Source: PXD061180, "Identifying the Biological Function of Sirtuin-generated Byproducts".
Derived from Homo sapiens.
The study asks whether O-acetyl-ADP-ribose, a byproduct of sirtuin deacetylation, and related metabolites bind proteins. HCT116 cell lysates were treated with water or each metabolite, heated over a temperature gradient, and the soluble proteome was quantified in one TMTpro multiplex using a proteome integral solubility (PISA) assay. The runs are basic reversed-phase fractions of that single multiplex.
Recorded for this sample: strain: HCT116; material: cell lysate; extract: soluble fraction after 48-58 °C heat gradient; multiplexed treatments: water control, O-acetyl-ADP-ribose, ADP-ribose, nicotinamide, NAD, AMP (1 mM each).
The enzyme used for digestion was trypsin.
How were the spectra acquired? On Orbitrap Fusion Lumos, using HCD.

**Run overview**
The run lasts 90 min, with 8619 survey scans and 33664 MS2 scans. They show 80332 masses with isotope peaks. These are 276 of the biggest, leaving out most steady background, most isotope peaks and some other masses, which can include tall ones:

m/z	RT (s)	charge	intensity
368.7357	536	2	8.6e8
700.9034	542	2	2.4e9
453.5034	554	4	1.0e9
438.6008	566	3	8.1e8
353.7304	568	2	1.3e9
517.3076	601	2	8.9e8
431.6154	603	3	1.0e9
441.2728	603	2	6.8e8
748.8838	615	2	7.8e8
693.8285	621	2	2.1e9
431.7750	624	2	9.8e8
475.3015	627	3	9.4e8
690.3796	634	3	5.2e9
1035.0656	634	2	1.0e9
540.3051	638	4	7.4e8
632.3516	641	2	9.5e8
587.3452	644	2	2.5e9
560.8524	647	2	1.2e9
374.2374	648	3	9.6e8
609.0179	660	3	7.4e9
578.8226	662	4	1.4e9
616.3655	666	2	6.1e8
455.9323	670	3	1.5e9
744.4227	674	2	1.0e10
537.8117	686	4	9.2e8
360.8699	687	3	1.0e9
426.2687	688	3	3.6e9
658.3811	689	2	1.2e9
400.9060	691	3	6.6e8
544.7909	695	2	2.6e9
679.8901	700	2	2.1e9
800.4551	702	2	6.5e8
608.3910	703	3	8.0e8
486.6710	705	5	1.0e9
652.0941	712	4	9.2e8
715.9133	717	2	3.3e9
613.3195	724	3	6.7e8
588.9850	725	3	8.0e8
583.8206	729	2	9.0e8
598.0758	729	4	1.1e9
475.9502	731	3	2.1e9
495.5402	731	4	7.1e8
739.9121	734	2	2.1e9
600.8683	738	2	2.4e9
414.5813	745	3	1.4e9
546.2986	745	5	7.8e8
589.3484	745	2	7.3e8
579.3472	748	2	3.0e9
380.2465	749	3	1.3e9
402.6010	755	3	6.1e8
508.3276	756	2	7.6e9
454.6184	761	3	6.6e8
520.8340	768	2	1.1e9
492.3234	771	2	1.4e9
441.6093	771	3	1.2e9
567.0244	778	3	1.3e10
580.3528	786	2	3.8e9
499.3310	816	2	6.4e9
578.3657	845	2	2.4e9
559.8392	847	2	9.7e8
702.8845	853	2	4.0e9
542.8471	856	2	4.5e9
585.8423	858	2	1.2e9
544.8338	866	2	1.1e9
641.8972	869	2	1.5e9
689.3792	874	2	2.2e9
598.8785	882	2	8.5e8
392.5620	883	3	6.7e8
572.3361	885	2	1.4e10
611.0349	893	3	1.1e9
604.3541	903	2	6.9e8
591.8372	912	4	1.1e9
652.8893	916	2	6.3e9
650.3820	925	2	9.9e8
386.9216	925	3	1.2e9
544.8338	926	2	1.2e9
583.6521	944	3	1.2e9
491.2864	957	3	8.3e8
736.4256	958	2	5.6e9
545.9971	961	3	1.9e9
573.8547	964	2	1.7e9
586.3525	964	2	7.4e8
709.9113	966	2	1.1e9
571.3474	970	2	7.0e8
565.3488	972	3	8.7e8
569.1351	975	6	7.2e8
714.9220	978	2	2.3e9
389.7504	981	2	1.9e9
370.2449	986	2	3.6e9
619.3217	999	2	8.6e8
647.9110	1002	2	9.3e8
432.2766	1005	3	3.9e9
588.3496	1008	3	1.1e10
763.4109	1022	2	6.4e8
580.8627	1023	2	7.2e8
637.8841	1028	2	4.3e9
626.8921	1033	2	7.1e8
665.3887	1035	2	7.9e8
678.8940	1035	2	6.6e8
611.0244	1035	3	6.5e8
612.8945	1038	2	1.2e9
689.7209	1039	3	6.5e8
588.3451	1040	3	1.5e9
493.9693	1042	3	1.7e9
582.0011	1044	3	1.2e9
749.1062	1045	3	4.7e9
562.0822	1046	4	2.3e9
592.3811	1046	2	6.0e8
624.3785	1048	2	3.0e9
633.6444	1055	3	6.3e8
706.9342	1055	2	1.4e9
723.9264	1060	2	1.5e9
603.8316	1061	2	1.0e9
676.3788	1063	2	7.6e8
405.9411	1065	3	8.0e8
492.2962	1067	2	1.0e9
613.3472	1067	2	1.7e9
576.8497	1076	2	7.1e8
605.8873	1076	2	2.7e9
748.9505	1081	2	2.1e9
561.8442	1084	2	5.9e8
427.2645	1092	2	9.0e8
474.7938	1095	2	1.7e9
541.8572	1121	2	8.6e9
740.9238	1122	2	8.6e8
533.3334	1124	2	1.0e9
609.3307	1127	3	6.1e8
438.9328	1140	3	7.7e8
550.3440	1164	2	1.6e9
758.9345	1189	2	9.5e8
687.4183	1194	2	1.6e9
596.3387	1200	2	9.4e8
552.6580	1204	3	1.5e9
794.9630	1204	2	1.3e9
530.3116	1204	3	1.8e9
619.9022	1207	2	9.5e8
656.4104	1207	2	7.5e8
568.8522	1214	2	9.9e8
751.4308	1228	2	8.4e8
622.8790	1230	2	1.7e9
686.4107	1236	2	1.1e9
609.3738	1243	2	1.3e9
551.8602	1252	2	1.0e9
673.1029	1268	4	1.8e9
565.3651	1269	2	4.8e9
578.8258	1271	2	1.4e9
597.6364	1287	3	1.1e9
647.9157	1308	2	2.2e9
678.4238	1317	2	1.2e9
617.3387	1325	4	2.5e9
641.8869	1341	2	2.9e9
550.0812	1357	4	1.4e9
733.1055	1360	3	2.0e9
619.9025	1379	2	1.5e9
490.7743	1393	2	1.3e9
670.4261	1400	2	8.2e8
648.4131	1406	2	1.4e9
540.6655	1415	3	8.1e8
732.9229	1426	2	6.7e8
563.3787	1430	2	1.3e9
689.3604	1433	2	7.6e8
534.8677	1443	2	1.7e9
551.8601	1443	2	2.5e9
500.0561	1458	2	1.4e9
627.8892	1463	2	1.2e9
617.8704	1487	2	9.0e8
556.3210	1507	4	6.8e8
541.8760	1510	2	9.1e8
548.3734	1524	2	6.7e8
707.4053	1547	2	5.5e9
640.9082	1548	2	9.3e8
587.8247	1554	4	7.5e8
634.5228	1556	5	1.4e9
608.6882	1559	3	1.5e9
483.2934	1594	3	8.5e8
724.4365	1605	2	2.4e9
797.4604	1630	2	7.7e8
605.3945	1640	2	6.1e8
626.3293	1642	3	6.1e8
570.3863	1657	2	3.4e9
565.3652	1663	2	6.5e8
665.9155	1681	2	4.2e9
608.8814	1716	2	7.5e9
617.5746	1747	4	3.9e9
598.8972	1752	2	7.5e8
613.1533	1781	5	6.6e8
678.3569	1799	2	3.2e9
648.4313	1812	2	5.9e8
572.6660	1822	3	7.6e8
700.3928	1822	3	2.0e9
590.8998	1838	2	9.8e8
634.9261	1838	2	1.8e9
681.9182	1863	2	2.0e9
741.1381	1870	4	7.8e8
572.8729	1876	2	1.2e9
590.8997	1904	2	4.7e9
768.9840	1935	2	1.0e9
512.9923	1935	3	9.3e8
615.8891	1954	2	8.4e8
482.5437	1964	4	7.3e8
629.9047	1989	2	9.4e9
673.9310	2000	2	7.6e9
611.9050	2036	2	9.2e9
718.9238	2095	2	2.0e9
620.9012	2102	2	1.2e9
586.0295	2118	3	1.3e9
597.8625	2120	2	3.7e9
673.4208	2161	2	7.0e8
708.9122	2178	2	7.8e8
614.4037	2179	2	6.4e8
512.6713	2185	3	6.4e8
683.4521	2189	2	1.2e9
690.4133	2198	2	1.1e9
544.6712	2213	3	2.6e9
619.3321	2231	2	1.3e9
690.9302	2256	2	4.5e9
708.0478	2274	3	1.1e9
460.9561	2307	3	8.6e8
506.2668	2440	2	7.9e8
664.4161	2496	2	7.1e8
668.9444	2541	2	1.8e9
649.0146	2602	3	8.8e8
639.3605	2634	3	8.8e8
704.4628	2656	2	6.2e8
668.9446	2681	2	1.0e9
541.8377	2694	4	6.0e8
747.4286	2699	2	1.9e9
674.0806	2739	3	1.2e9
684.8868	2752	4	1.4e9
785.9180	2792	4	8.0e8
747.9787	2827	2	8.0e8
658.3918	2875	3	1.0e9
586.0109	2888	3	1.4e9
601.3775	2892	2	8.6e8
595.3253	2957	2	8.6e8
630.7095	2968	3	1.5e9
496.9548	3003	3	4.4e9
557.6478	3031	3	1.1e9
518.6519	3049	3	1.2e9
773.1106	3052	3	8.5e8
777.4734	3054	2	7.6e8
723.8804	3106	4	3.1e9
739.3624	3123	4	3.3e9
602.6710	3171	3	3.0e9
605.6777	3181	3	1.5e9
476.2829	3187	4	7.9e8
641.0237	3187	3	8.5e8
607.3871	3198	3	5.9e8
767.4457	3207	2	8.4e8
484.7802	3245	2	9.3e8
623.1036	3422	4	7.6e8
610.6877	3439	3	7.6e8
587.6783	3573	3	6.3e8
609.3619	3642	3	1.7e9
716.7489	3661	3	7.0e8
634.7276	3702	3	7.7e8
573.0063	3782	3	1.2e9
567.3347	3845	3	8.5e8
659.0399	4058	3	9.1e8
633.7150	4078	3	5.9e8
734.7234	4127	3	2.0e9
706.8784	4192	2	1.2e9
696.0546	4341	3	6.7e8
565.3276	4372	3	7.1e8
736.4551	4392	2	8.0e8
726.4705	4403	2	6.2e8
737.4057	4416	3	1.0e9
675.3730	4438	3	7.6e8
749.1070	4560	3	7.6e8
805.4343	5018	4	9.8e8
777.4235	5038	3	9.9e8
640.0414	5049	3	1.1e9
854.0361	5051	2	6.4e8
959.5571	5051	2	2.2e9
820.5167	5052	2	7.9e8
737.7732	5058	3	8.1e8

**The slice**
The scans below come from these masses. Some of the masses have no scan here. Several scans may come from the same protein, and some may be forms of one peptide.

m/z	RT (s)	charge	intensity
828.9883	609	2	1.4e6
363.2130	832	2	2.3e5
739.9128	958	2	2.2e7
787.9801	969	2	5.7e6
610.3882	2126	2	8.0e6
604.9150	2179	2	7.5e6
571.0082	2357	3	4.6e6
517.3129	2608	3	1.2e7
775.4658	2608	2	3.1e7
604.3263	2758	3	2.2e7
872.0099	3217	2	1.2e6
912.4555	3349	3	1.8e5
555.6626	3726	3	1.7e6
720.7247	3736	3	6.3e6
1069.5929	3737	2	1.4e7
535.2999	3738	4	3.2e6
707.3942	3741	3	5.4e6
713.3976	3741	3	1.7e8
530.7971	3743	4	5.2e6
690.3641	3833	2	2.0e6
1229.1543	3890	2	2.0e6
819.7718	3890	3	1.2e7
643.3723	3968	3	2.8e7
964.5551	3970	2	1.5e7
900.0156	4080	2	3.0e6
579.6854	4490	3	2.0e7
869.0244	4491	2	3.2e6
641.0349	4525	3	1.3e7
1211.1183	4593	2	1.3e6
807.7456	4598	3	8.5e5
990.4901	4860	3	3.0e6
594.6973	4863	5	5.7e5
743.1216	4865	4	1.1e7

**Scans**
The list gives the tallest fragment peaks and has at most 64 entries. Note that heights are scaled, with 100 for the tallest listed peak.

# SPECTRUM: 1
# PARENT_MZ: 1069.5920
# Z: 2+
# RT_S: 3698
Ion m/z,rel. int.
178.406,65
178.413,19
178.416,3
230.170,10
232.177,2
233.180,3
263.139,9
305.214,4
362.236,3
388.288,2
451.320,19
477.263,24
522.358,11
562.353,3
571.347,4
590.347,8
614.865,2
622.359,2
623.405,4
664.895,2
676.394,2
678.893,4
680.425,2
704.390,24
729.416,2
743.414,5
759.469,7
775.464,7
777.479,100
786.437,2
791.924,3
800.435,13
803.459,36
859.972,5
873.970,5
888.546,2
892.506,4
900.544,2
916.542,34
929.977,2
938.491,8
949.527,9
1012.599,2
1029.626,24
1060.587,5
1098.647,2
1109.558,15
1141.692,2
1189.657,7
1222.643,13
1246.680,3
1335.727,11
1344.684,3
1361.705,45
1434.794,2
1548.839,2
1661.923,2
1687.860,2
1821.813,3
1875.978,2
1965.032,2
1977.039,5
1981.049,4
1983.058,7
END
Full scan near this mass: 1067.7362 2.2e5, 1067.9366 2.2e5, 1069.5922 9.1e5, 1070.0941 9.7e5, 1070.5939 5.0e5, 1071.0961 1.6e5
Identified fragments: 305.214 [whole tag], 362.236 [b1], 451.320 [y1], 477.263 [b2], 522.358 [y2], 562.353 [a3], 590.347 [b3], 623.405 [y3], 676.394 [a4], 680.425 [y4], 704.390 [b4], 759.469 [y5-H2O], 775.464 [a5], 777.479 [y5], 786.437 [b5-NH3], 803.459 [b5], 888.546 [a6], 892.506 [y6], 916.542 [b6], 949.527 [y7], 1012.599 [b7-NH3], 1029.626 [b7], 1060.587 [prec-H2O++], 1109.558 [y8], 1189.657 [b8], 1222.643 [y9], 1246.680 [b9], 1335.727 [y10], 1344.684 [b10-NH3], 1361.705 [b10], 1434.794 [y11], 1548.839 [y12], 1661.923 [y13], 1687.860 [b14]
Proposed sequence: (tmtpro)-GDINVLLC(cam)GDPGTAK(tmtpro)
Assignment confidence: secure, 99%
Not ruled out: none

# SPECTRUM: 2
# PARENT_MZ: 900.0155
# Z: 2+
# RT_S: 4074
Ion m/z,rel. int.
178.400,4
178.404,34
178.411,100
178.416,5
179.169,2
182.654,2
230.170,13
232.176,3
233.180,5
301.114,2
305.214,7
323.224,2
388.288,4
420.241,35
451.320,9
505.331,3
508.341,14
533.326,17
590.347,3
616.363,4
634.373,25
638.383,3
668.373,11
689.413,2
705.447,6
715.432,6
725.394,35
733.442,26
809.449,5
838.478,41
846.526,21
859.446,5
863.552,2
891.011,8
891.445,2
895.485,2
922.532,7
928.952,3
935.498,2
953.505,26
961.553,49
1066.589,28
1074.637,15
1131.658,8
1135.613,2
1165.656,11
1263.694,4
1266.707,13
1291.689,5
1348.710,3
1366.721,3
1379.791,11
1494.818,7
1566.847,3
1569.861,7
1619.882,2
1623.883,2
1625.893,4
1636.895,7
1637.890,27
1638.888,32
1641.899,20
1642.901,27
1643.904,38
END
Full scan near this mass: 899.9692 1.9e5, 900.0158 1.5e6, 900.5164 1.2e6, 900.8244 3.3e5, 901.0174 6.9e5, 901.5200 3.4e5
Identified fragments: 305.214 [whole tag], 420.241 [b1], 451.320 [y1], 505.331 [a2], 508.341 [y2], 533.326 [b2], 616.363 [b3-H2O], 634.373 [b3], 668.373 [y3], 705.447 [a4], 715.432 [b4-H2O], 725.394 [y4], 733.442 [b4], 838.478 [y5], 846.526 [b5], 891.011 [prec-H2O++], 935.498 [y6-H2O], 953.505 [y6], 961.553 [b6], 1066.589 [y7], 1074.637 [b7], 1131.658 [b8], 1165.656 [y8], 1263.694 [a9], 1266.707 [y9], 1291.689 [b9], 1348.710 [b10], 1379.791 [y10]
Proposed sequence: (tmtpro)-DITVLDLGC(cam)GK(tmtpro)
Assignment confidence: secure, 99%
Not ruled out: none

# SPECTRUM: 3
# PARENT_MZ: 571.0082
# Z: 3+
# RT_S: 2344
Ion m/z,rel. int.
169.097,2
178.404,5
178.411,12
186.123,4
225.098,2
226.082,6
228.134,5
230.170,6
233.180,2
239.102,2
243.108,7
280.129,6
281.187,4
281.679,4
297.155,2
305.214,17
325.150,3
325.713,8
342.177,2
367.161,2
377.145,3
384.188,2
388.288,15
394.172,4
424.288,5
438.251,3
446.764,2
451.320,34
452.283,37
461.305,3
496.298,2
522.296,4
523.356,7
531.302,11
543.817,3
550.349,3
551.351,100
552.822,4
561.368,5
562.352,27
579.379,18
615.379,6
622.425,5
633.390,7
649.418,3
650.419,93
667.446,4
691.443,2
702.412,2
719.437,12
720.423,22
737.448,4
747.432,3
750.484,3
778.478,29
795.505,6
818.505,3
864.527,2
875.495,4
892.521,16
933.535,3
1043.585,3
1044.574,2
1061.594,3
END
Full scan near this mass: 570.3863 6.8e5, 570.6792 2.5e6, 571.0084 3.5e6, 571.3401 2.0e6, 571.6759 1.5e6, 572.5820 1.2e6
Identified fragments: no ion series assigned
Proposed sequence: none found

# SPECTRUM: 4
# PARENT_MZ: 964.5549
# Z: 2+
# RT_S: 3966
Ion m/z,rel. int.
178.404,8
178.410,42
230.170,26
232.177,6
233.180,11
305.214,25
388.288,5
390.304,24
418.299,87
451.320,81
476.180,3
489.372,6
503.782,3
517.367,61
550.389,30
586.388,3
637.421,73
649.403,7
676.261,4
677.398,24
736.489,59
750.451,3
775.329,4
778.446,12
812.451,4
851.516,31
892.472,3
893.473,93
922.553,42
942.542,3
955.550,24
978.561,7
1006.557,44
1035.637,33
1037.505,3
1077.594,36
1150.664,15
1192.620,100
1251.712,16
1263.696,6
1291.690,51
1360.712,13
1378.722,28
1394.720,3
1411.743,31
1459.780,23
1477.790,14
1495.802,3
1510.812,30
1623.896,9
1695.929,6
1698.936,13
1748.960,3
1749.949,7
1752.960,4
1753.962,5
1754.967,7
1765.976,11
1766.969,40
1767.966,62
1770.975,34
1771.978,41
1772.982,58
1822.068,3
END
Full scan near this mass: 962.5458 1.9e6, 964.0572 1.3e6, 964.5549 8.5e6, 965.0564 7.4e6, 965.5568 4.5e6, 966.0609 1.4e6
Identified fragments: 305.214 [whole tag], 390.304 [a1], 418.299 [b1], 451.320 [y1], 476.180 [int VC(cam)TD], 489.372 [a2], 517.367 [b2], 550.389 [y2], 637.421 [y3], 649.403 [a3], 677.398 [b3], 736.489 [y4], 750.451 [a4], 778.446 [b4], 851.516 [y5], 893.473 [b5], 922.553 [y6], 955.550 [prec-H2O++], 978.561 [a6], 1006.557 [b6], 1035.637 [y7], 1077.594 [b7], 1150.664 [y8], 1192.620 [b8], 1251.712 [y9], 1263.696 [a9], 1291.690 [b9], 1360.712 [b10-H2O], 1378.722 [b10], 1394.720 [y10-NH3], 1411.743 [y10], 1459.780 [b11-H2O], 1477.790 [b11], 1510.812 [y11]
Proposed sequence: (tmtpro)-LVC(cam)TDIADVSVK(tmtpro)
Assignment confidence: secure, 99%
Not ruled out: none

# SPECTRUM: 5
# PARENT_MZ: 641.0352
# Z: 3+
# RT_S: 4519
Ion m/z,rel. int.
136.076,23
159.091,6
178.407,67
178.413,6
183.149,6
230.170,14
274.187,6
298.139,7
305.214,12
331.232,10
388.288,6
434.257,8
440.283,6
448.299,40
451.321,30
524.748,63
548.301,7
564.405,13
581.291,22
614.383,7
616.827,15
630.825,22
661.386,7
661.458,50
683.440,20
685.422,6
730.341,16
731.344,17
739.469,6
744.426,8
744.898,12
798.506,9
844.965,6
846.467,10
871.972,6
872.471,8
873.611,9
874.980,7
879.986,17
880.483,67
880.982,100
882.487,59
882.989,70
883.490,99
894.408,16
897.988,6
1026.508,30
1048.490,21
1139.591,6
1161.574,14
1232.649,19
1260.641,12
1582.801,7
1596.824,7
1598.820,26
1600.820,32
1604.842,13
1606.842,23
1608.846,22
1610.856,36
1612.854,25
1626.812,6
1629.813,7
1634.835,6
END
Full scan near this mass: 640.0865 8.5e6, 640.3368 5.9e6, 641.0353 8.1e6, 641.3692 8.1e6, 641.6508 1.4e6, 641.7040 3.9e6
Identified fragments: 136.076 [imm(Y)], 305.214 [whole tag], 331.232 [y3++], 434.257 [b1], 451.321 [y1], 548.301 [b2], 564.405 [y2], 661.386 [b3], 661.458 [y3], 744.426 [y10++], 873.611 [y5], 1048.490 [b6], 1161.574 [b7], 1232.649 [a8], 1260.641 [b8]
Proposed sequence: (tmtpro)-ENLSYDLVPLK(tmtpro) with a sodium ion in place of a proton (+21.982 Da) (unlocalised)
Assignment confidence: probable, 90%
Not ruled out: none

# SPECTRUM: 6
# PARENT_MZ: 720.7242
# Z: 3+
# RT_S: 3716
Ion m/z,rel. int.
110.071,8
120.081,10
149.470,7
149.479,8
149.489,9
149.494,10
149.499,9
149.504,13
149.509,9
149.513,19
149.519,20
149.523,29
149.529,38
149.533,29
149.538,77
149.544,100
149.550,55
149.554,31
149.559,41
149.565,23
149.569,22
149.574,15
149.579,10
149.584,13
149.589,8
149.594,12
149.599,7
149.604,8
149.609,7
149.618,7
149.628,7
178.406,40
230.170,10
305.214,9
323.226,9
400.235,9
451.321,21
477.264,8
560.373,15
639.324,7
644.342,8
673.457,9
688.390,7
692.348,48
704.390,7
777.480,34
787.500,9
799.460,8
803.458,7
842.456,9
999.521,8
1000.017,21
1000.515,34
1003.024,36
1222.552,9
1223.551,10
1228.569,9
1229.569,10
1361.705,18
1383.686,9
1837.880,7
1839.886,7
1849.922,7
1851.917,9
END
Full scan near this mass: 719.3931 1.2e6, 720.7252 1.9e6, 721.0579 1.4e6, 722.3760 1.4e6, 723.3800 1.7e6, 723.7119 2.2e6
Identified fragments: 305.214 [whole tag], 451.321 [y1], 477.264 [b2], 704.390 [b4], 777.480 [y5], 803.458 [b5], 842.456 [y13++], 1383.686 [b10]
Proposed sequence: (tmtpro)-GDINVLLC(cam)GDPGTAK(tmtpro) + a sodium ion in place of a proton (+21.982 Da) (site open)
Assignment confidence: outside chance, 35%
Not ruled out: none

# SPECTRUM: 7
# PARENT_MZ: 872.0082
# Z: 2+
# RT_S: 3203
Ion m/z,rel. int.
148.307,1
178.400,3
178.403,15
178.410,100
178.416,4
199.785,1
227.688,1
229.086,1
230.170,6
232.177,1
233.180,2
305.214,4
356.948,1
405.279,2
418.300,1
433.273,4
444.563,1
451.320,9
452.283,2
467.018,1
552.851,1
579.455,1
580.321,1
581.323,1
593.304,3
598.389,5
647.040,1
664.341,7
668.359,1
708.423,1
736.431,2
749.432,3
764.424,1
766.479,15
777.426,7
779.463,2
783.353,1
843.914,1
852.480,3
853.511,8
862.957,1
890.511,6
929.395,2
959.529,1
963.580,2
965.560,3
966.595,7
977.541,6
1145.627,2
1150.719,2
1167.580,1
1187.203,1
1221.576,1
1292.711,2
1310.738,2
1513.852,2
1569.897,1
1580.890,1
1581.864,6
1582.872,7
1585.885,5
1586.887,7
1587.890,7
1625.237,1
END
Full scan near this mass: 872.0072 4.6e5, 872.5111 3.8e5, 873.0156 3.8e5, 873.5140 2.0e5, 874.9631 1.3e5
Identified fragments: no ion series assigned
Proposed sequence: not identified

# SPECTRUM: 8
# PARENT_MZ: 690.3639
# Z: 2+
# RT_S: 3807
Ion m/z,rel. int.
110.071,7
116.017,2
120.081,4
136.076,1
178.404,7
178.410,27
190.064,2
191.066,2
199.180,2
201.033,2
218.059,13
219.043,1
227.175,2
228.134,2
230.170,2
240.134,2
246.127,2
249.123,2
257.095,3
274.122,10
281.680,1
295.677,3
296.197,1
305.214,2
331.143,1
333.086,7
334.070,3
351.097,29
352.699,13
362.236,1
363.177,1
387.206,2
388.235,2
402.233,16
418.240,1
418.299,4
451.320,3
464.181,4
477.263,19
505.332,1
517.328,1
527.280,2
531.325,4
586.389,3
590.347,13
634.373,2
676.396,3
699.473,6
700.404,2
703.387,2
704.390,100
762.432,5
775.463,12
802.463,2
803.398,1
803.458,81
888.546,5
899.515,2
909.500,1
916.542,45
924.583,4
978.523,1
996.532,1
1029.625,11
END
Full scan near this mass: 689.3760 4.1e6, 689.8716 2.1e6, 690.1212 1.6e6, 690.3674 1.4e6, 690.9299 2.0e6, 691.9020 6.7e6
Compared with scan 1, this peptide measures about 758.46 Da lighter. Shared peaks include that scan's b1, b2, b3, b4, b5, b6 and b7. Shifted by that mass: scan 1's y7 to 191.066 (y2 here), y8 to 351.097 (y3 here), y9 to 464.181 (y4 here).
Identified fragments: 190.064 [int C(cam)G-CO], 191.066 [y2], 199.180 [int LL-CO], 218.059 [int C(cam)G], 227.175 [int LL], 228.134 [int IN], 246.127 [int LC(cam)-CO], 274.122 [int LC(cam)], 305.214 [whole tag], 331.143 [int LC(cam)G], 333.086 [y3-H2O], 351.097 [y3], 362.236 [b1], 387.206 [int LLC(cam)], 464.181 [y4], 477.263 [b2], 590.347 [b3], 676.396 [a4], 704.390 [b4], 775.463 [a5], 803.458 [b5], 888.546 [a6], 899.515 [b6-NH3], 916.542 [b6], 1029.625 [b7]
Proposed sequence: (tmtpro)-GDINVLLC(cam)GD
Assignment confidence: secure, 99%
Not ruled out: none

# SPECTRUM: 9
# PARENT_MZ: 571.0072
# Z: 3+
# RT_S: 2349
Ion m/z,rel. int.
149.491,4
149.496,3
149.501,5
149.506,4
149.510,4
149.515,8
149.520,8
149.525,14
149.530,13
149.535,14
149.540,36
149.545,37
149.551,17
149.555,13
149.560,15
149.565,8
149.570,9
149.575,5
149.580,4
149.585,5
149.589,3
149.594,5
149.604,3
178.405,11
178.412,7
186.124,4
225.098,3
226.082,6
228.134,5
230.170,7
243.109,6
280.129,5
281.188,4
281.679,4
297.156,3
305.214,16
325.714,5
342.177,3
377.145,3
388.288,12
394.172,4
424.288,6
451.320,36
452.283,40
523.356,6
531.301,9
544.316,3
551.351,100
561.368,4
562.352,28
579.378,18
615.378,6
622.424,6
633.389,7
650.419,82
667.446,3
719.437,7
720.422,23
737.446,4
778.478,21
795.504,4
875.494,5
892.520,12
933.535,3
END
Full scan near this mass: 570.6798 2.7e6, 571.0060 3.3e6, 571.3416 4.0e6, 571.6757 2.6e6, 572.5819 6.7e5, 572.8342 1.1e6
Identified fragments: no ion series assigned
Proposed sequence: no reliable match

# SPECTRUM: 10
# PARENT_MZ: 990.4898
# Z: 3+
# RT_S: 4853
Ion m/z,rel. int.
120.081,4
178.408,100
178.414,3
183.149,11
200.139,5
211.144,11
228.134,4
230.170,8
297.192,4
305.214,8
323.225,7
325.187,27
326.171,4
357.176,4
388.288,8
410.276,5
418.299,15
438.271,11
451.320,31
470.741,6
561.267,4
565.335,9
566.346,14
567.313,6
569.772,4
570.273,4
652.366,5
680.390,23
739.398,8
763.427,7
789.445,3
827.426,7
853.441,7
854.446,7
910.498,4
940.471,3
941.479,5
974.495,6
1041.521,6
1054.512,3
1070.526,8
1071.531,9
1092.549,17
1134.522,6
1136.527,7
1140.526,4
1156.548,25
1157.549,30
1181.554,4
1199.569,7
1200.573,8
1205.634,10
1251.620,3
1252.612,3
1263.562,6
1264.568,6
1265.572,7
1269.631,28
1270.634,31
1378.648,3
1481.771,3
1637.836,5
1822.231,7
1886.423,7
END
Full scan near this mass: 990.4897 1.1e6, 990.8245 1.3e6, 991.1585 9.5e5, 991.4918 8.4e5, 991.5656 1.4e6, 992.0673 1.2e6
Identified fragments: 120.081 [imm(F)], 305.214 [whole tag], 325.187 [int PLN], 326.171 [int DLP], 357.176 [int NIE], 418.299 [b1], 438.271 [int LPLN], 451.320 [y1], 565.335 [b2], 566.346 [y2], 567.313 [int PLNIE], 652.366 [b3], 680.390 [y3], 739.398 [b4], 763.427 [y4-CH4SO], 789.445 [b5-CH4SO], 827.426 [y4], 853.441 [b5], 854.446 [b5 iso1], 910.498 [y5-CH4SO], 940.471 [b6], 974.495 [y5], 1041.521 [b7], 1070.526 [y6-CH4SO], 1071.531 [y6-CH4SO iso1], 1092.549 [b8-CH4SO], 1134.522 [y6], 1156.548 [b8], 1157.549 [b8 iso1], 1199.569 [y7-CH4SO], 1200.573 [y7-CH4SO iso1], 1205.634 [b9-CH4SO], 1251.620 [b9-H2O], 1252.612 [b9-NH3], 1263.562 [y7], 1264.568 [y7 iso1], 1265.572 [y7 iso2], 1269.631 [b9], 1270.634 [b9 iso1]
Proposed sequence: (tmtpro)-LM(ox)SSNSTDLPLNIEC(cam)FM(ox)NDK(tmtpro)
Assignment confidence: secure, 99%
Not ruled out: none

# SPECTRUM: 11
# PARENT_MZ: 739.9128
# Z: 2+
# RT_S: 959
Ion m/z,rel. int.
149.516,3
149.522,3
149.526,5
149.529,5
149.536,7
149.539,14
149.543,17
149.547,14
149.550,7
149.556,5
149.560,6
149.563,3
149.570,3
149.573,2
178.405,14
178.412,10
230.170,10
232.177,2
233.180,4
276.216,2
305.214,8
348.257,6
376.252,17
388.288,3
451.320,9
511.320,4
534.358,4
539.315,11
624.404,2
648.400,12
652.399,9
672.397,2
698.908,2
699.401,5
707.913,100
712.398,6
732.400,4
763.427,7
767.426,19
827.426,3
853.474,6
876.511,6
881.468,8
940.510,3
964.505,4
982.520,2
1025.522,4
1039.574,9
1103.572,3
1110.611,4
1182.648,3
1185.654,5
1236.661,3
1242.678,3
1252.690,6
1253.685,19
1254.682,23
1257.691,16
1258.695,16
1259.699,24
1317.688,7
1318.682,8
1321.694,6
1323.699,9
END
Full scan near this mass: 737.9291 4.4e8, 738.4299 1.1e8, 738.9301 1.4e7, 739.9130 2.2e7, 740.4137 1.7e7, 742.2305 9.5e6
Identified fragments: 305.214 [whole tag], 451.320 [y1], 534.358 [y2-CH4SO], 624.404 [a3], 648.400 [y3-CH4SO], 652.399 [b3], 707.913 [prec-CH4SO++], 712.398 [y3], 763.427 [y4-CH4SO], 767.426 [b4], 827.426 [y4], 853.474 [a5], 881.468 [b5], 964.505 [b6-CH4SO]
Proposed sequence: (tmtpro)-TFVDNM(ox)K(tmtpro)
Assignment confidence: probable, 90%
Not ruled out: none

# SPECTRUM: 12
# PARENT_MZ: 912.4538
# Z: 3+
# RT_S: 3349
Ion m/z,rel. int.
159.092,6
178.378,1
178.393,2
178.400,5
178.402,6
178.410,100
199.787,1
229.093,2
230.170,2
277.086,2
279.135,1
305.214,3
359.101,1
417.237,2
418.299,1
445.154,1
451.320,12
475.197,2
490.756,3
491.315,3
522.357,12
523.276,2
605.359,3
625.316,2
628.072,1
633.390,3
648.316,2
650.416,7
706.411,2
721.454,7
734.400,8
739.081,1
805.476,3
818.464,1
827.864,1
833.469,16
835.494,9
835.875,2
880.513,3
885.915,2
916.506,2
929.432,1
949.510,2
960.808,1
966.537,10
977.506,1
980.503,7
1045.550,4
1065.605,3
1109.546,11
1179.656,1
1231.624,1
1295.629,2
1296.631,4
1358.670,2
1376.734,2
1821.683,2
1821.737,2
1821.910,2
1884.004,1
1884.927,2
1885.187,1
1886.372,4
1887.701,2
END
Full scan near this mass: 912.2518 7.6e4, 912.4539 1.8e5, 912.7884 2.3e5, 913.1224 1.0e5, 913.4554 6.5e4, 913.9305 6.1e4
Identified fragments: 159.092 [imm(W)], 305.214 [whole tag], 451.320 [y1], 475.197 [int M(ox)NNV], 491.315 [b2], 522.357 [y2], 605.359 [b3], 633.390 [y3-NH3], 650.416 [y3], 706.411 [a4], 721.454 [y4], 734.400 [b4], 805.476 [a5], 818.464 [y5-NH3], 833.469 [b5], 835.494 [y5], 916.506 [b6-CH4SO], 949.510 [y6-NH3], 966.537 [y6], 980.503 [b6], 1045.550 [b7-CH4SO], 1065.605 [y7], 1109.546 [b7], 1179.656 [y8], 1231.624 [b8-CH4SO], 1295.629 [b8], 1376.734 [y10-CH4SO]
Proposed sequence: (tmtpro)-SVNEVM(ox)EWM(ox)NNVMNAQAK(tmtpro)
Assignment confidence: secure, 99%
Not ruled out: none

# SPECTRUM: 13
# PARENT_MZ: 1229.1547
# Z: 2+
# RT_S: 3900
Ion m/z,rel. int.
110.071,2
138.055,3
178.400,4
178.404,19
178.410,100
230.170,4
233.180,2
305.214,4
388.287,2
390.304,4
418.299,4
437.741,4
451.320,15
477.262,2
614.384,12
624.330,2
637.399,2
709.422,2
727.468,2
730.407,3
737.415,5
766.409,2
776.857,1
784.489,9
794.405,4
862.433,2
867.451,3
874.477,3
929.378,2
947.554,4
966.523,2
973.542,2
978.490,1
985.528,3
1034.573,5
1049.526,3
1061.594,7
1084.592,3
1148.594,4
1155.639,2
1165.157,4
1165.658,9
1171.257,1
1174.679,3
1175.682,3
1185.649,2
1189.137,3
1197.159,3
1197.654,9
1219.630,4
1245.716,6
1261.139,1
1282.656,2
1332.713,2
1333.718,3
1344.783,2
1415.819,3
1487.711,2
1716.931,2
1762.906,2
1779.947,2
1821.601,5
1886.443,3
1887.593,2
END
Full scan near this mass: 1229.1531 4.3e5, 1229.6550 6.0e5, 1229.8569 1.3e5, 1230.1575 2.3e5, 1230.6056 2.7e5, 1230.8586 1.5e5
Identified fragments: 305.214 [whole tag], 390.304 [a1], 418.299 [b1], 451.320 [y1], 614.384 [y2], 727.468 [y3], 730.407 [b4-CH4SO], 766.409 [a4], 784.489 [y4], 794.405 [b4], 947.554 [y5], 978.490 [b6-CH4SO], 1049.526 [b7-CH4SO], 1061.594 [y6], 1148.594 [b8-CH4SO], 1174.679 [y7], 1175.682 [y7 iso1], 1197.159 [prec-CH4SO++], 1219.630 [b9-CH4SO], 1245.716 [y8], 1332.713 [b10-CH4SO], 1333.718 [b10-CH4SO iso1], 1344.783 [y9], 1415.819 [y10]
Proposed sequence: (tmtpro)-LM(ox)NDM(ox)TAVALNYGIYK(tmtpro)
Assignment confidence: secure, 99%
Not ruled out: none

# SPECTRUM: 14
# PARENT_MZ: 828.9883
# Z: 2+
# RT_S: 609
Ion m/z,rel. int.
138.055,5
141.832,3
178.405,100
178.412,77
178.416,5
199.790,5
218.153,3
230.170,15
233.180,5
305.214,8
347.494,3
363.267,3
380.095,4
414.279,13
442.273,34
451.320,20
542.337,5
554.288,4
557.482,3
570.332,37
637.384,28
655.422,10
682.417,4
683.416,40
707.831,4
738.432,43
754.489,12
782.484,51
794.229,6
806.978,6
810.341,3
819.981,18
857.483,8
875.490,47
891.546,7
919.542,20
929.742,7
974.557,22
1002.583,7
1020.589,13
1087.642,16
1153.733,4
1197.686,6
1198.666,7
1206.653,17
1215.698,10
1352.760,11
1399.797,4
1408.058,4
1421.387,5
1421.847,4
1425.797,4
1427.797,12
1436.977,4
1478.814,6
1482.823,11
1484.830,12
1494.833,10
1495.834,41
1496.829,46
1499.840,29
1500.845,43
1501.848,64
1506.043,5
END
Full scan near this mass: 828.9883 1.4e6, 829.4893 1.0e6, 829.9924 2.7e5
Identified fragments: 305.214 [whole tag], 414.279 [a1], 442.273 [b1], 451.320 [y1], 542.337 [a2], 570.332 [b2], 637.384 [y3], 655.422 [a3], 683.416 [b3], 738.432 [y4], 754.489 [a4], 782.484 [b4], 819.981 [prec-H2O++], 857.483 [y5-H2O], 875.490 [y5], 891.546 [a5], 919.542 [b5], 974.557 [y6], 1002.583 [b6-H2O], 1020.589 [b6], 1087.642 [y7], 1197.686 [y8-H2O], 1198.666 [y8-NH3], 1206.653 [b8], 1215.698 [y8]
Proposed sequence: (tmtpro)-HQLVHTGEK(tmtpro)
Assignment confidence: probable, 90%
Not ruled out: none

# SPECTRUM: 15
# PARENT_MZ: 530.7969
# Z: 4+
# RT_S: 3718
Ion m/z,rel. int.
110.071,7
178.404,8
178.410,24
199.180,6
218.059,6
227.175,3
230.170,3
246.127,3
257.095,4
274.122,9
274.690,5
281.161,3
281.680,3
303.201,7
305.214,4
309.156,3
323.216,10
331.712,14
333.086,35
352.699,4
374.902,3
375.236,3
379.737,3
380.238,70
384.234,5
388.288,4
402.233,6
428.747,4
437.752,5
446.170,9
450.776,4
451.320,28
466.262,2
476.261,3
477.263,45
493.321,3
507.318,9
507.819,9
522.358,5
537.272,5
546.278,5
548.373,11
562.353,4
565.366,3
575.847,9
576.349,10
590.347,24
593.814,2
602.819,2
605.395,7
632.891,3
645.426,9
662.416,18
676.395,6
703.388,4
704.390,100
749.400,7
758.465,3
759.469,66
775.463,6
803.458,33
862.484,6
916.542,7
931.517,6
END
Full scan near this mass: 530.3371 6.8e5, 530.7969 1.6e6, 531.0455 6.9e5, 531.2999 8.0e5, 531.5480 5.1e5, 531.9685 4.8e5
Relative to scan 1, this peptide measures about 18.01 Da lighter. Shared peaks include that scan's b2, b3, b4, b5, b6, y1 and y2. Moved by the same mass: scan 1's y3 to 605.395, y4 to 662.416, y5 to 759.469, y7 to 931.517.
Identified fragments: 199.180 [int LL-CO], 218.059 [int C(cam)G], 227.175 [int LL], 246.127 [int LC(cam)-CO], 274.122 [int LC(cam)], 303.201 [y3++], 305.214 [whole tag], 309.156 [int PGT(-h2o)A], 331.712 [y4++], 333.086 [int C(cam)GD], 380.238 [y5++], 428.747 [y6-H2O++], 437.752 [y6++], 446.170 [int LC(cam)GD], 451.320 [y1], 466.262 [y7++], 477.263 [b2], 522.358 [y2], 537.272 [y8-H2O++], 546.278 [y8++], 562.353 [a3], 590.347 [b3], 593.814 [y9-H2O++], 602.819 [y9++], 605.395 [y3], 662.416 [y4], 676.395 [a4], 704.390 [b4], 759.469 [y5], 775.463 [a5], 803.458 [b5], 916.542 [b6], 931.517 [y7]
Proposed sequence: (tmtpro)-GDINVLLC(cam)GDPGT(-h2o)AK(tmtpro)
Assignment confidence: probable, 90%
Not ruled out: none

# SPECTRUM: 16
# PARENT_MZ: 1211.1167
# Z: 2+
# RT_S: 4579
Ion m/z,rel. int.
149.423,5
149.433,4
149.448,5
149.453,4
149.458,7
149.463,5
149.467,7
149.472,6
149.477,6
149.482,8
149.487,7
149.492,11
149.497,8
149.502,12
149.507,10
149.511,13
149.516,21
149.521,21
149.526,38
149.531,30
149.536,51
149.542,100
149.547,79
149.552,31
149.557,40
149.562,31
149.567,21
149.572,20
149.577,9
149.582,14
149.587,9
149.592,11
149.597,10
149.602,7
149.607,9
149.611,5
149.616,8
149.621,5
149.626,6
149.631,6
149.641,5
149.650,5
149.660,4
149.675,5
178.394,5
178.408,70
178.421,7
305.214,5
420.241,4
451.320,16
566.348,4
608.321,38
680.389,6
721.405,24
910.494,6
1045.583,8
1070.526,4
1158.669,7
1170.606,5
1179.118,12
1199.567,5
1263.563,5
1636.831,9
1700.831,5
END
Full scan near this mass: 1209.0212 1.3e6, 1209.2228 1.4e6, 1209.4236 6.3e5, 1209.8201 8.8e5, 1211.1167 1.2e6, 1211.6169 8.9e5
Against scan 10, this peptide measures about 548.23 Da lighter. Recurring here: scan 10's y1, y2, y3 and y7. Shifted by that mass: that scan's b8 to 608.321 (b3 here), b9 to 721.405 (b4 here).
Identified fragments: 305.214 [whole tag], 451.320 [y1], 566.348 [y2], 608.321 [b3], 680.389 [y3], 721.405 [b4], 910.494 [y5-CH4SO], 1045.583 [b7], 1070.526 [y6-CH4SO], 1158.669 [b8], 1179.118 [prec-CH4SO++], 1199.567 [y7-CH4SO], 1263.563 [y7], 1636.831 [y11-CH4SO], 1700.831 [y11]
Proposed sequence: (tmtpro)-STDLPLNIEC(cam)FM(ox)NDK(tmtpro)
Assignment confidence: favoured, 80%
Not ruled out: none

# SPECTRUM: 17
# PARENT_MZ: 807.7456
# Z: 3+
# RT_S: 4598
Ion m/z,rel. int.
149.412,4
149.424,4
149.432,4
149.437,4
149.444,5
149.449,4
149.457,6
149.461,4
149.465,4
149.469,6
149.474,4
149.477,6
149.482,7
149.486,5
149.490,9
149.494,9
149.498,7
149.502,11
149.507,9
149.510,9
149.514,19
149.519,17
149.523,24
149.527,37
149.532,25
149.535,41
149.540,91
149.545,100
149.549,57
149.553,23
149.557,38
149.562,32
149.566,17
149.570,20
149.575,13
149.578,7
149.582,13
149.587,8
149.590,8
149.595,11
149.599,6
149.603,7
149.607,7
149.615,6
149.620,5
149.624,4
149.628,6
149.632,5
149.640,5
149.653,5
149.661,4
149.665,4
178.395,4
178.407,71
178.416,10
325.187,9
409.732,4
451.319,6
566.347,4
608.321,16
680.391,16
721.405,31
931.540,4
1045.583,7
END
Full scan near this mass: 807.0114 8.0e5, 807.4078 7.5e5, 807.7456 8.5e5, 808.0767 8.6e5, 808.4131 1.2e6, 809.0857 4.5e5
Compared with scan 10, the neutral mass is about 548.23 Da lighter. Shared peaks include that scan's y1, y2 and y3. Shifted by that mass: scan 10's b8 to 608.321 (b3 here), b9 to 721.405 (b4 here).
Identified fragments: 451.319 [y1], 566.347 [y2], 608.321 [b3], 680.391 [y3], 721.405 [b4], 931.540 [b6], 1045.583 [b7]
Proposed sequence: (tmtpro)-STDLPLNIEC(cam)FM(ox)NDK(tmtpro)
Assignment confidence: favoured, 65%
Not ruled out: none

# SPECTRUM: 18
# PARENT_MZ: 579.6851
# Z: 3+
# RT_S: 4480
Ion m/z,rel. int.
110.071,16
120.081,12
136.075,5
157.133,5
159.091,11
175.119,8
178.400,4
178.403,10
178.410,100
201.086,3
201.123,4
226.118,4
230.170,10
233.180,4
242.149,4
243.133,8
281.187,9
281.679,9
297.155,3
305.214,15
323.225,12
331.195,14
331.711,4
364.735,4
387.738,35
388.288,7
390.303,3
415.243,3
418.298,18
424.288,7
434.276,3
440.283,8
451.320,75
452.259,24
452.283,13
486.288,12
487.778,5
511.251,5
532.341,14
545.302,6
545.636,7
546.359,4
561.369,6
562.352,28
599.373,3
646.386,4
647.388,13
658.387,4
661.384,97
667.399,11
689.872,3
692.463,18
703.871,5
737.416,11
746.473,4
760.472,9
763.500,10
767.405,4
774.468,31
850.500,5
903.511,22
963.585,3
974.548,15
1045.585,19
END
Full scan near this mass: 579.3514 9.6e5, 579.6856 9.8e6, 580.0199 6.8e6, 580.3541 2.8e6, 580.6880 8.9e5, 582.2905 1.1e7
Identified fragments: 201.086 [int EA], 242.149 [int LQ], 243.133 [int EL], 281.679 [y2-NH3++], 305.214 [whole tag], 390.303 [a1], 418.298 [b1], 451.320 [y1], 532.341 [b2], 561.369 [y2-H2O], 562.352 [y2-NH3], 661.384 [b3], 692.463 [y3], 746.473 [y4-NH3], 763.500 [y4], 774.468 [b4], 903.511 [b5], 963.585 [y6], 974.548 [b6], 1045.585 [b7]
Proposed sequence: (tmtpro)-INELEAALQK(tmtpro)
Assignment confidence: secure, 99%
Not ruled out: none

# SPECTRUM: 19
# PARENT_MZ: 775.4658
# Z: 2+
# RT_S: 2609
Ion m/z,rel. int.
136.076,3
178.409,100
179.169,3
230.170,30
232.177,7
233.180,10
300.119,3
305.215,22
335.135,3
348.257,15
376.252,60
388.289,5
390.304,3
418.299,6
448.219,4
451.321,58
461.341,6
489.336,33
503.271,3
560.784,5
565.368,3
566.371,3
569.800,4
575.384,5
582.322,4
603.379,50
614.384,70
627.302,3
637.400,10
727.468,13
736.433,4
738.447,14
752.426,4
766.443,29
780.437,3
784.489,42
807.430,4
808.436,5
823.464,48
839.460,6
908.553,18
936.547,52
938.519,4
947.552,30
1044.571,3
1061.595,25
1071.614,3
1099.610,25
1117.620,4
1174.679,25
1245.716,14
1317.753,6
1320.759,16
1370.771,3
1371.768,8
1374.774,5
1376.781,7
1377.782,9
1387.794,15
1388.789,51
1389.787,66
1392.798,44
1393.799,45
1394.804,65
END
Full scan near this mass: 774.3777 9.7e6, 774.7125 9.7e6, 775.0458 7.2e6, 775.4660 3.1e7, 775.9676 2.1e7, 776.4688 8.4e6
Compared with scan 13, the neutral mass is about 907.38 Da lighter. Shared peaks include scan 13's y1, y2, y3, y4, y5, y6 and y7.
Identified fragments: 136.076 [imm(Y)], 305.215 [whole tag], 335.135 [int NYG], 348.257 [a1], 376.252 [b1], 448.219 [int LNYG], 451.321 [y1], 461.341 [a2], 489.336 [b2], 575.384 [a3], 603.379 [b3], 614.384 [y2], 727.468 [y3], 738.447 [a4], 766.443 [b4], 784.489 [y4], 823.464 [b5], 908.553 [a6], 936.547 [b6], 947.552 [y5], 1044.571 [y6-NH3], 1061.595 [y6], 1071.614 [a7], 1099.610 [b7], 1174.679 [y7]
Proposed sequence: (tmtpro)-ALNYGIYK(tmtpro)
Assignment confidence: secure, 99%
Not ruled out: none

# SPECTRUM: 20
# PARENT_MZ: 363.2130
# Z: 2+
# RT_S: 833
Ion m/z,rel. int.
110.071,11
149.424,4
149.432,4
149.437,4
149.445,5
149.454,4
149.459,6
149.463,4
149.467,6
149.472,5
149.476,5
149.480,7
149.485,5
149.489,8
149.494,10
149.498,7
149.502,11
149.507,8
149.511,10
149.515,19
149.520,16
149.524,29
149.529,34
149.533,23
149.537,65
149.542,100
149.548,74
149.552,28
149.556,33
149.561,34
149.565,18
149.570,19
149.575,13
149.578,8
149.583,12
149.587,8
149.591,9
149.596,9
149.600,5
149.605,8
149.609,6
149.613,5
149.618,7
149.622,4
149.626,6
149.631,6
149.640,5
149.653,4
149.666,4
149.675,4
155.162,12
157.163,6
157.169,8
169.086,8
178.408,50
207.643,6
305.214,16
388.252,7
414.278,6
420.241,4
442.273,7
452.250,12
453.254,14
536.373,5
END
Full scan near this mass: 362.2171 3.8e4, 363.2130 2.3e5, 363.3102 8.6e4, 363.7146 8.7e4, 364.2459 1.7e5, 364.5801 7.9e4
Identified fragments: no ion series assigned
Proposed sequence: no reliable match

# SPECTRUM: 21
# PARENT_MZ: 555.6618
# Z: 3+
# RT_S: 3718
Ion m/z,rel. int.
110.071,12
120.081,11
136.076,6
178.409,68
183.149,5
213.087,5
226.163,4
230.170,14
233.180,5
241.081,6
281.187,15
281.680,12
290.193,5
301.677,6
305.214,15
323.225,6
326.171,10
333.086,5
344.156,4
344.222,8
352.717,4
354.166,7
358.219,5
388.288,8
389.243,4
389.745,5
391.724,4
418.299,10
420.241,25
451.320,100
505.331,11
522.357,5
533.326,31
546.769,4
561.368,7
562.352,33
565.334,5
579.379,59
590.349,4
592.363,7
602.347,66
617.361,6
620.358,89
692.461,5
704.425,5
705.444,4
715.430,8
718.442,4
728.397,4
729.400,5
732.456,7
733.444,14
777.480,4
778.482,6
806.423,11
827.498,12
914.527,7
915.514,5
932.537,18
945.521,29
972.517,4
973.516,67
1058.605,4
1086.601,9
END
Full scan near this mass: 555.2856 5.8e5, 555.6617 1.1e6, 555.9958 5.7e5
Identified fragments: no ion series assigned
Proposed sequence: unassigned

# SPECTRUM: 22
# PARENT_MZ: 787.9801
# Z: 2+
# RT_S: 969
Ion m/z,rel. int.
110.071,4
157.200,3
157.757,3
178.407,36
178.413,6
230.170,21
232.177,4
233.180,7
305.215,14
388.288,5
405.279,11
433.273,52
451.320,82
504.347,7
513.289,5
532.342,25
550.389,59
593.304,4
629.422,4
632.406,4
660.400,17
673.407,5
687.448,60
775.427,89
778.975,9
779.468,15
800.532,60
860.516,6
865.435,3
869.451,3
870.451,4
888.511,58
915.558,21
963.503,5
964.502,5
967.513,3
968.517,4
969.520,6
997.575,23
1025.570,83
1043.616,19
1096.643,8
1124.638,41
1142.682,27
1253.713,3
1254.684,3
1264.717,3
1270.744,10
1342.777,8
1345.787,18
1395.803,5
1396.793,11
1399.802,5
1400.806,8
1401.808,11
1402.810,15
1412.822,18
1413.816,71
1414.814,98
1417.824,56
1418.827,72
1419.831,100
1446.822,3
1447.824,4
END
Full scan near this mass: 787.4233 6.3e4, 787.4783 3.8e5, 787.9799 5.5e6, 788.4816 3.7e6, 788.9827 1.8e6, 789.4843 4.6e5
Identified fragments: 110.071 [imm(H)], 305.215 [whole tag], 405.279 [a1], 433.273 [b1], 451.320 [y1], 504.347 [a2], 513.289 [b6++], 532.342 [b2], 550.389 [y2], 632.406 [a3], 660.400 [b3], 687.448 [y3], 775.427 [b4], 778.975 [prec-H2O++], 779.468 [prec-NH3++], 800.532 [y4], 860.516 [a5], 888.511 [b5], 915.558 [y5], 997.575 [a6], 1025.570 [b6], 1043.616 [y6], 1096.643 [a7], 1124.638 [b7], 1142.682 [y7]
Proposed sequence: (tmtpro)-QVQDLHVK(tmtpro)
Assignment confidence: secure, 99%
Not ruled out: none

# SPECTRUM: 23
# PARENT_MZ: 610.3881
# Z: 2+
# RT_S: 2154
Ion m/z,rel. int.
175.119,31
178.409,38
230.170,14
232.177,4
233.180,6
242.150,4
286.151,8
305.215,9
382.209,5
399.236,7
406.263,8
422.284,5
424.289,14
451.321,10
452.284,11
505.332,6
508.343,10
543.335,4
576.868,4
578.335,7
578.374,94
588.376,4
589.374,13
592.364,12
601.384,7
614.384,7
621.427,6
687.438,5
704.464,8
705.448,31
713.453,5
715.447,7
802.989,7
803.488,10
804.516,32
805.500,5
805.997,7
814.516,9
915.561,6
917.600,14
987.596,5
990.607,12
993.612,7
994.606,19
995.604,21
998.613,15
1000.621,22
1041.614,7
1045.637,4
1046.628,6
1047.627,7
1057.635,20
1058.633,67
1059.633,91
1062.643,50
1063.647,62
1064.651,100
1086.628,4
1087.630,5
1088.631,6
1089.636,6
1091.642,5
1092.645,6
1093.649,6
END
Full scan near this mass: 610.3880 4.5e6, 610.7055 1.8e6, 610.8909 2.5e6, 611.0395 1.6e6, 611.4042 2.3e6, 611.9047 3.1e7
Identified fragments: 175.119 [y1], 286.151 [y2-NH3], 305.215 [whole tag], 399.236 [y3-NH3], 406.263 [b1], 505.332 [b2], 592.364 [b3], 601.384 [prec-H2O++], 687.438 [b4-H2O], 705.448 [b4], 715.447 [y6], 804.516 [b5], 814.516 [y7], 917.600 [b6]
Proposed sequence: (tmtpro)-TVSLVLQR
Assignment confidence: secure, 99%
Not ruled out: none

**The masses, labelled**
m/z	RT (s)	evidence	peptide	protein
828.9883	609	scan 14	(tmtpro)-HQLVHTGEK(tmtpro)	-
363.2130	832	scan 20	unknown	-
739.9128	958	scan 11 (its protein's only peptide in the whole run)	(tmtpro)-TFVDNM(ox)K(tmtpro)	ST8SIA1 (rests on one peptide)
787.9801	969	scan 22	(tmtpro)-QVQDLHVK(tmtpro)	HOOK1
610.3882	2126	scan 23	(tmtpro)-TVSLVLQR	ACBD6
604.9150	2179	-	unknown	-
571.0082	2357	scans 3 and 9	unknown	-
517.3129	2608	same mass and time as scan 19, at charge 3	(tmtpro)-ALNYGIYK(tmtpro)	HSPH1
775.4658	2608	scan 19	(tmtpro)-ALNYGIYK(tmtpro)	HSPH1
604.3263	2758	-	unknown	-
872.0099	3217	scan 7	unknown	-
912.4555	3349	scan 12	(tmtpro)-SVNEVM(ox)EWM(ox)NNVMNAQAK(tmtpro)	HSPH1
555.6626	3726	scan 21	unknown	-
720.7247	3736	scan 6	(tmtpro)-GDINVLLC(cam)GDPGTAK(tmtpro), carrying a sodium ion in place of a proton (+21.982 Da) at an undetermined site (only a guess)	MCM2, if the peptide is right
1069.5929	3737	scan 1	(tmtpro)-GDINVLLC(cam)GDPGTAK(tmtpro)	MCM2
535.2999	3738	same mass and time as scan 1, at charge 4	(tmtpro)-GDINVLLC(cam)GDPGTAK(tmtpro)	MCM2
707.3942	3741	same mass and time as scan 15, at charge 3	(tmtpro)-GDINVLLC(cam)GDPGT(-h2o)AK(tmtpro)	MCM2
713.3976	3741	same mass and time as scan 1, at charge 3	(tmtpro)-GDINVLLC(cam)GDPGTAK(tmtpro)	MCM2
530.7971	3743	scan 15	(tmtpro)-GDINVLLC(cam)GDPGT(-h2o)AK(tmtpro)	MCM2
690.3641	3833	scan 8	(tmtpro)-GDINVLLC(cam)GD	MCM2
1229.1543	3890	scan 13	(tmtpro)-LM(ox)NDM(ox)TAVALNYGIYK(tmtpro)	HSPH1
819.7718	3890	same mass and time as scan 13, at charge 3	(tmtpro)-LM(ox)NDM(ox)TAVALNYGIYK(tmtpro)	HSPH1
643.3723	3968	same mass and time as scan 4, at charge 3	(tmtpro)-LVC(cam)TDIADVSVK(tmtpro)	RNMT
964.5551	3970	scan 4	(tmtpro)-LVC(cam)TDIADVSVK(tmtpro)	RNMT
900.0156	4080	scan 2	(tmtpro)-DITVLDLGC(cam)GK(tmtpro)	RNMT
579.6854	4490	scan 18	(tmtpro)-INELEAALQK(tmtpro)	HOOK1
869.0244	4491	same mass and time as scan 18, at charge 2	(tmtpro)-INELEAALQK(tmtpro)	HOOK1
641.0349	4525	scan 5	(tmtpro)-ENLSYDLVPLK(tmtpro) plus a sodium ion in place of a proton (+21.982 Da), site not determined	HSPH1
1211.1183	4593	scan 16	(tmtpro)-STDLPLNIEC(cam)FM(ox)NDK(tmtpro) (uncertain)	HSPH1, if the peptide is right
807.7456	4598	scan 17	(tmtpro)-STDLPLNIEC(cam)FM(ox)NDK(tmtpro) (uncertain)	HSPH1, if the peptide is right
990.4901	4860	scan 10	(tmtpro)-LM(ox)SSNSTDLPLNIEC(cam)FM(ox)NDK(tmtpro)	HSPH1
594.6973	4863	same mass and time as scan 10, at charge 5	(tmtpro)-LM(ox)SSNSTDLPLNIEC(cam)FM(ox)NDK(tmtpro)	HSPH1
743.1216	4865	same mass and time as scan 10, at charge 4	(tmtpro)-LM(ox)SSNSTDLPLNIEC(cam)FM(ox)NDK(tmtpro)	HSPH1

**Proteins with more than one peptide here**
- Scans 1, 8 and 15: 2 peptides of DNA replication licensing factor MCM2 (MCM2, P49736). These scans cover residues 515-529 of its 904 residues. Scan 6 may belong here too.
- Scans 2 and 4: 2 peptides of mRNA cap guanine-N(7) methyltransferase (RNMT, O43148). These scans cover residues 198-208 and 223-234 of its 476 residues.
- Scans 5, 10, 12, 13 and 19: 5 peptides of Heat shock protein 105 kDa (HSPH1, Q92598). These scans cover residues 85-95, 170-185, 276-295 and 754-771 of its 858 residues. Scans 16 and 17 may belong here too.
- Scans 18 and 22: 2 peptides of Protein Hook homolog 1 (HOOK1, Q9UJC3). These scans cover residues 377-384 and 585-594 of its 728 residues.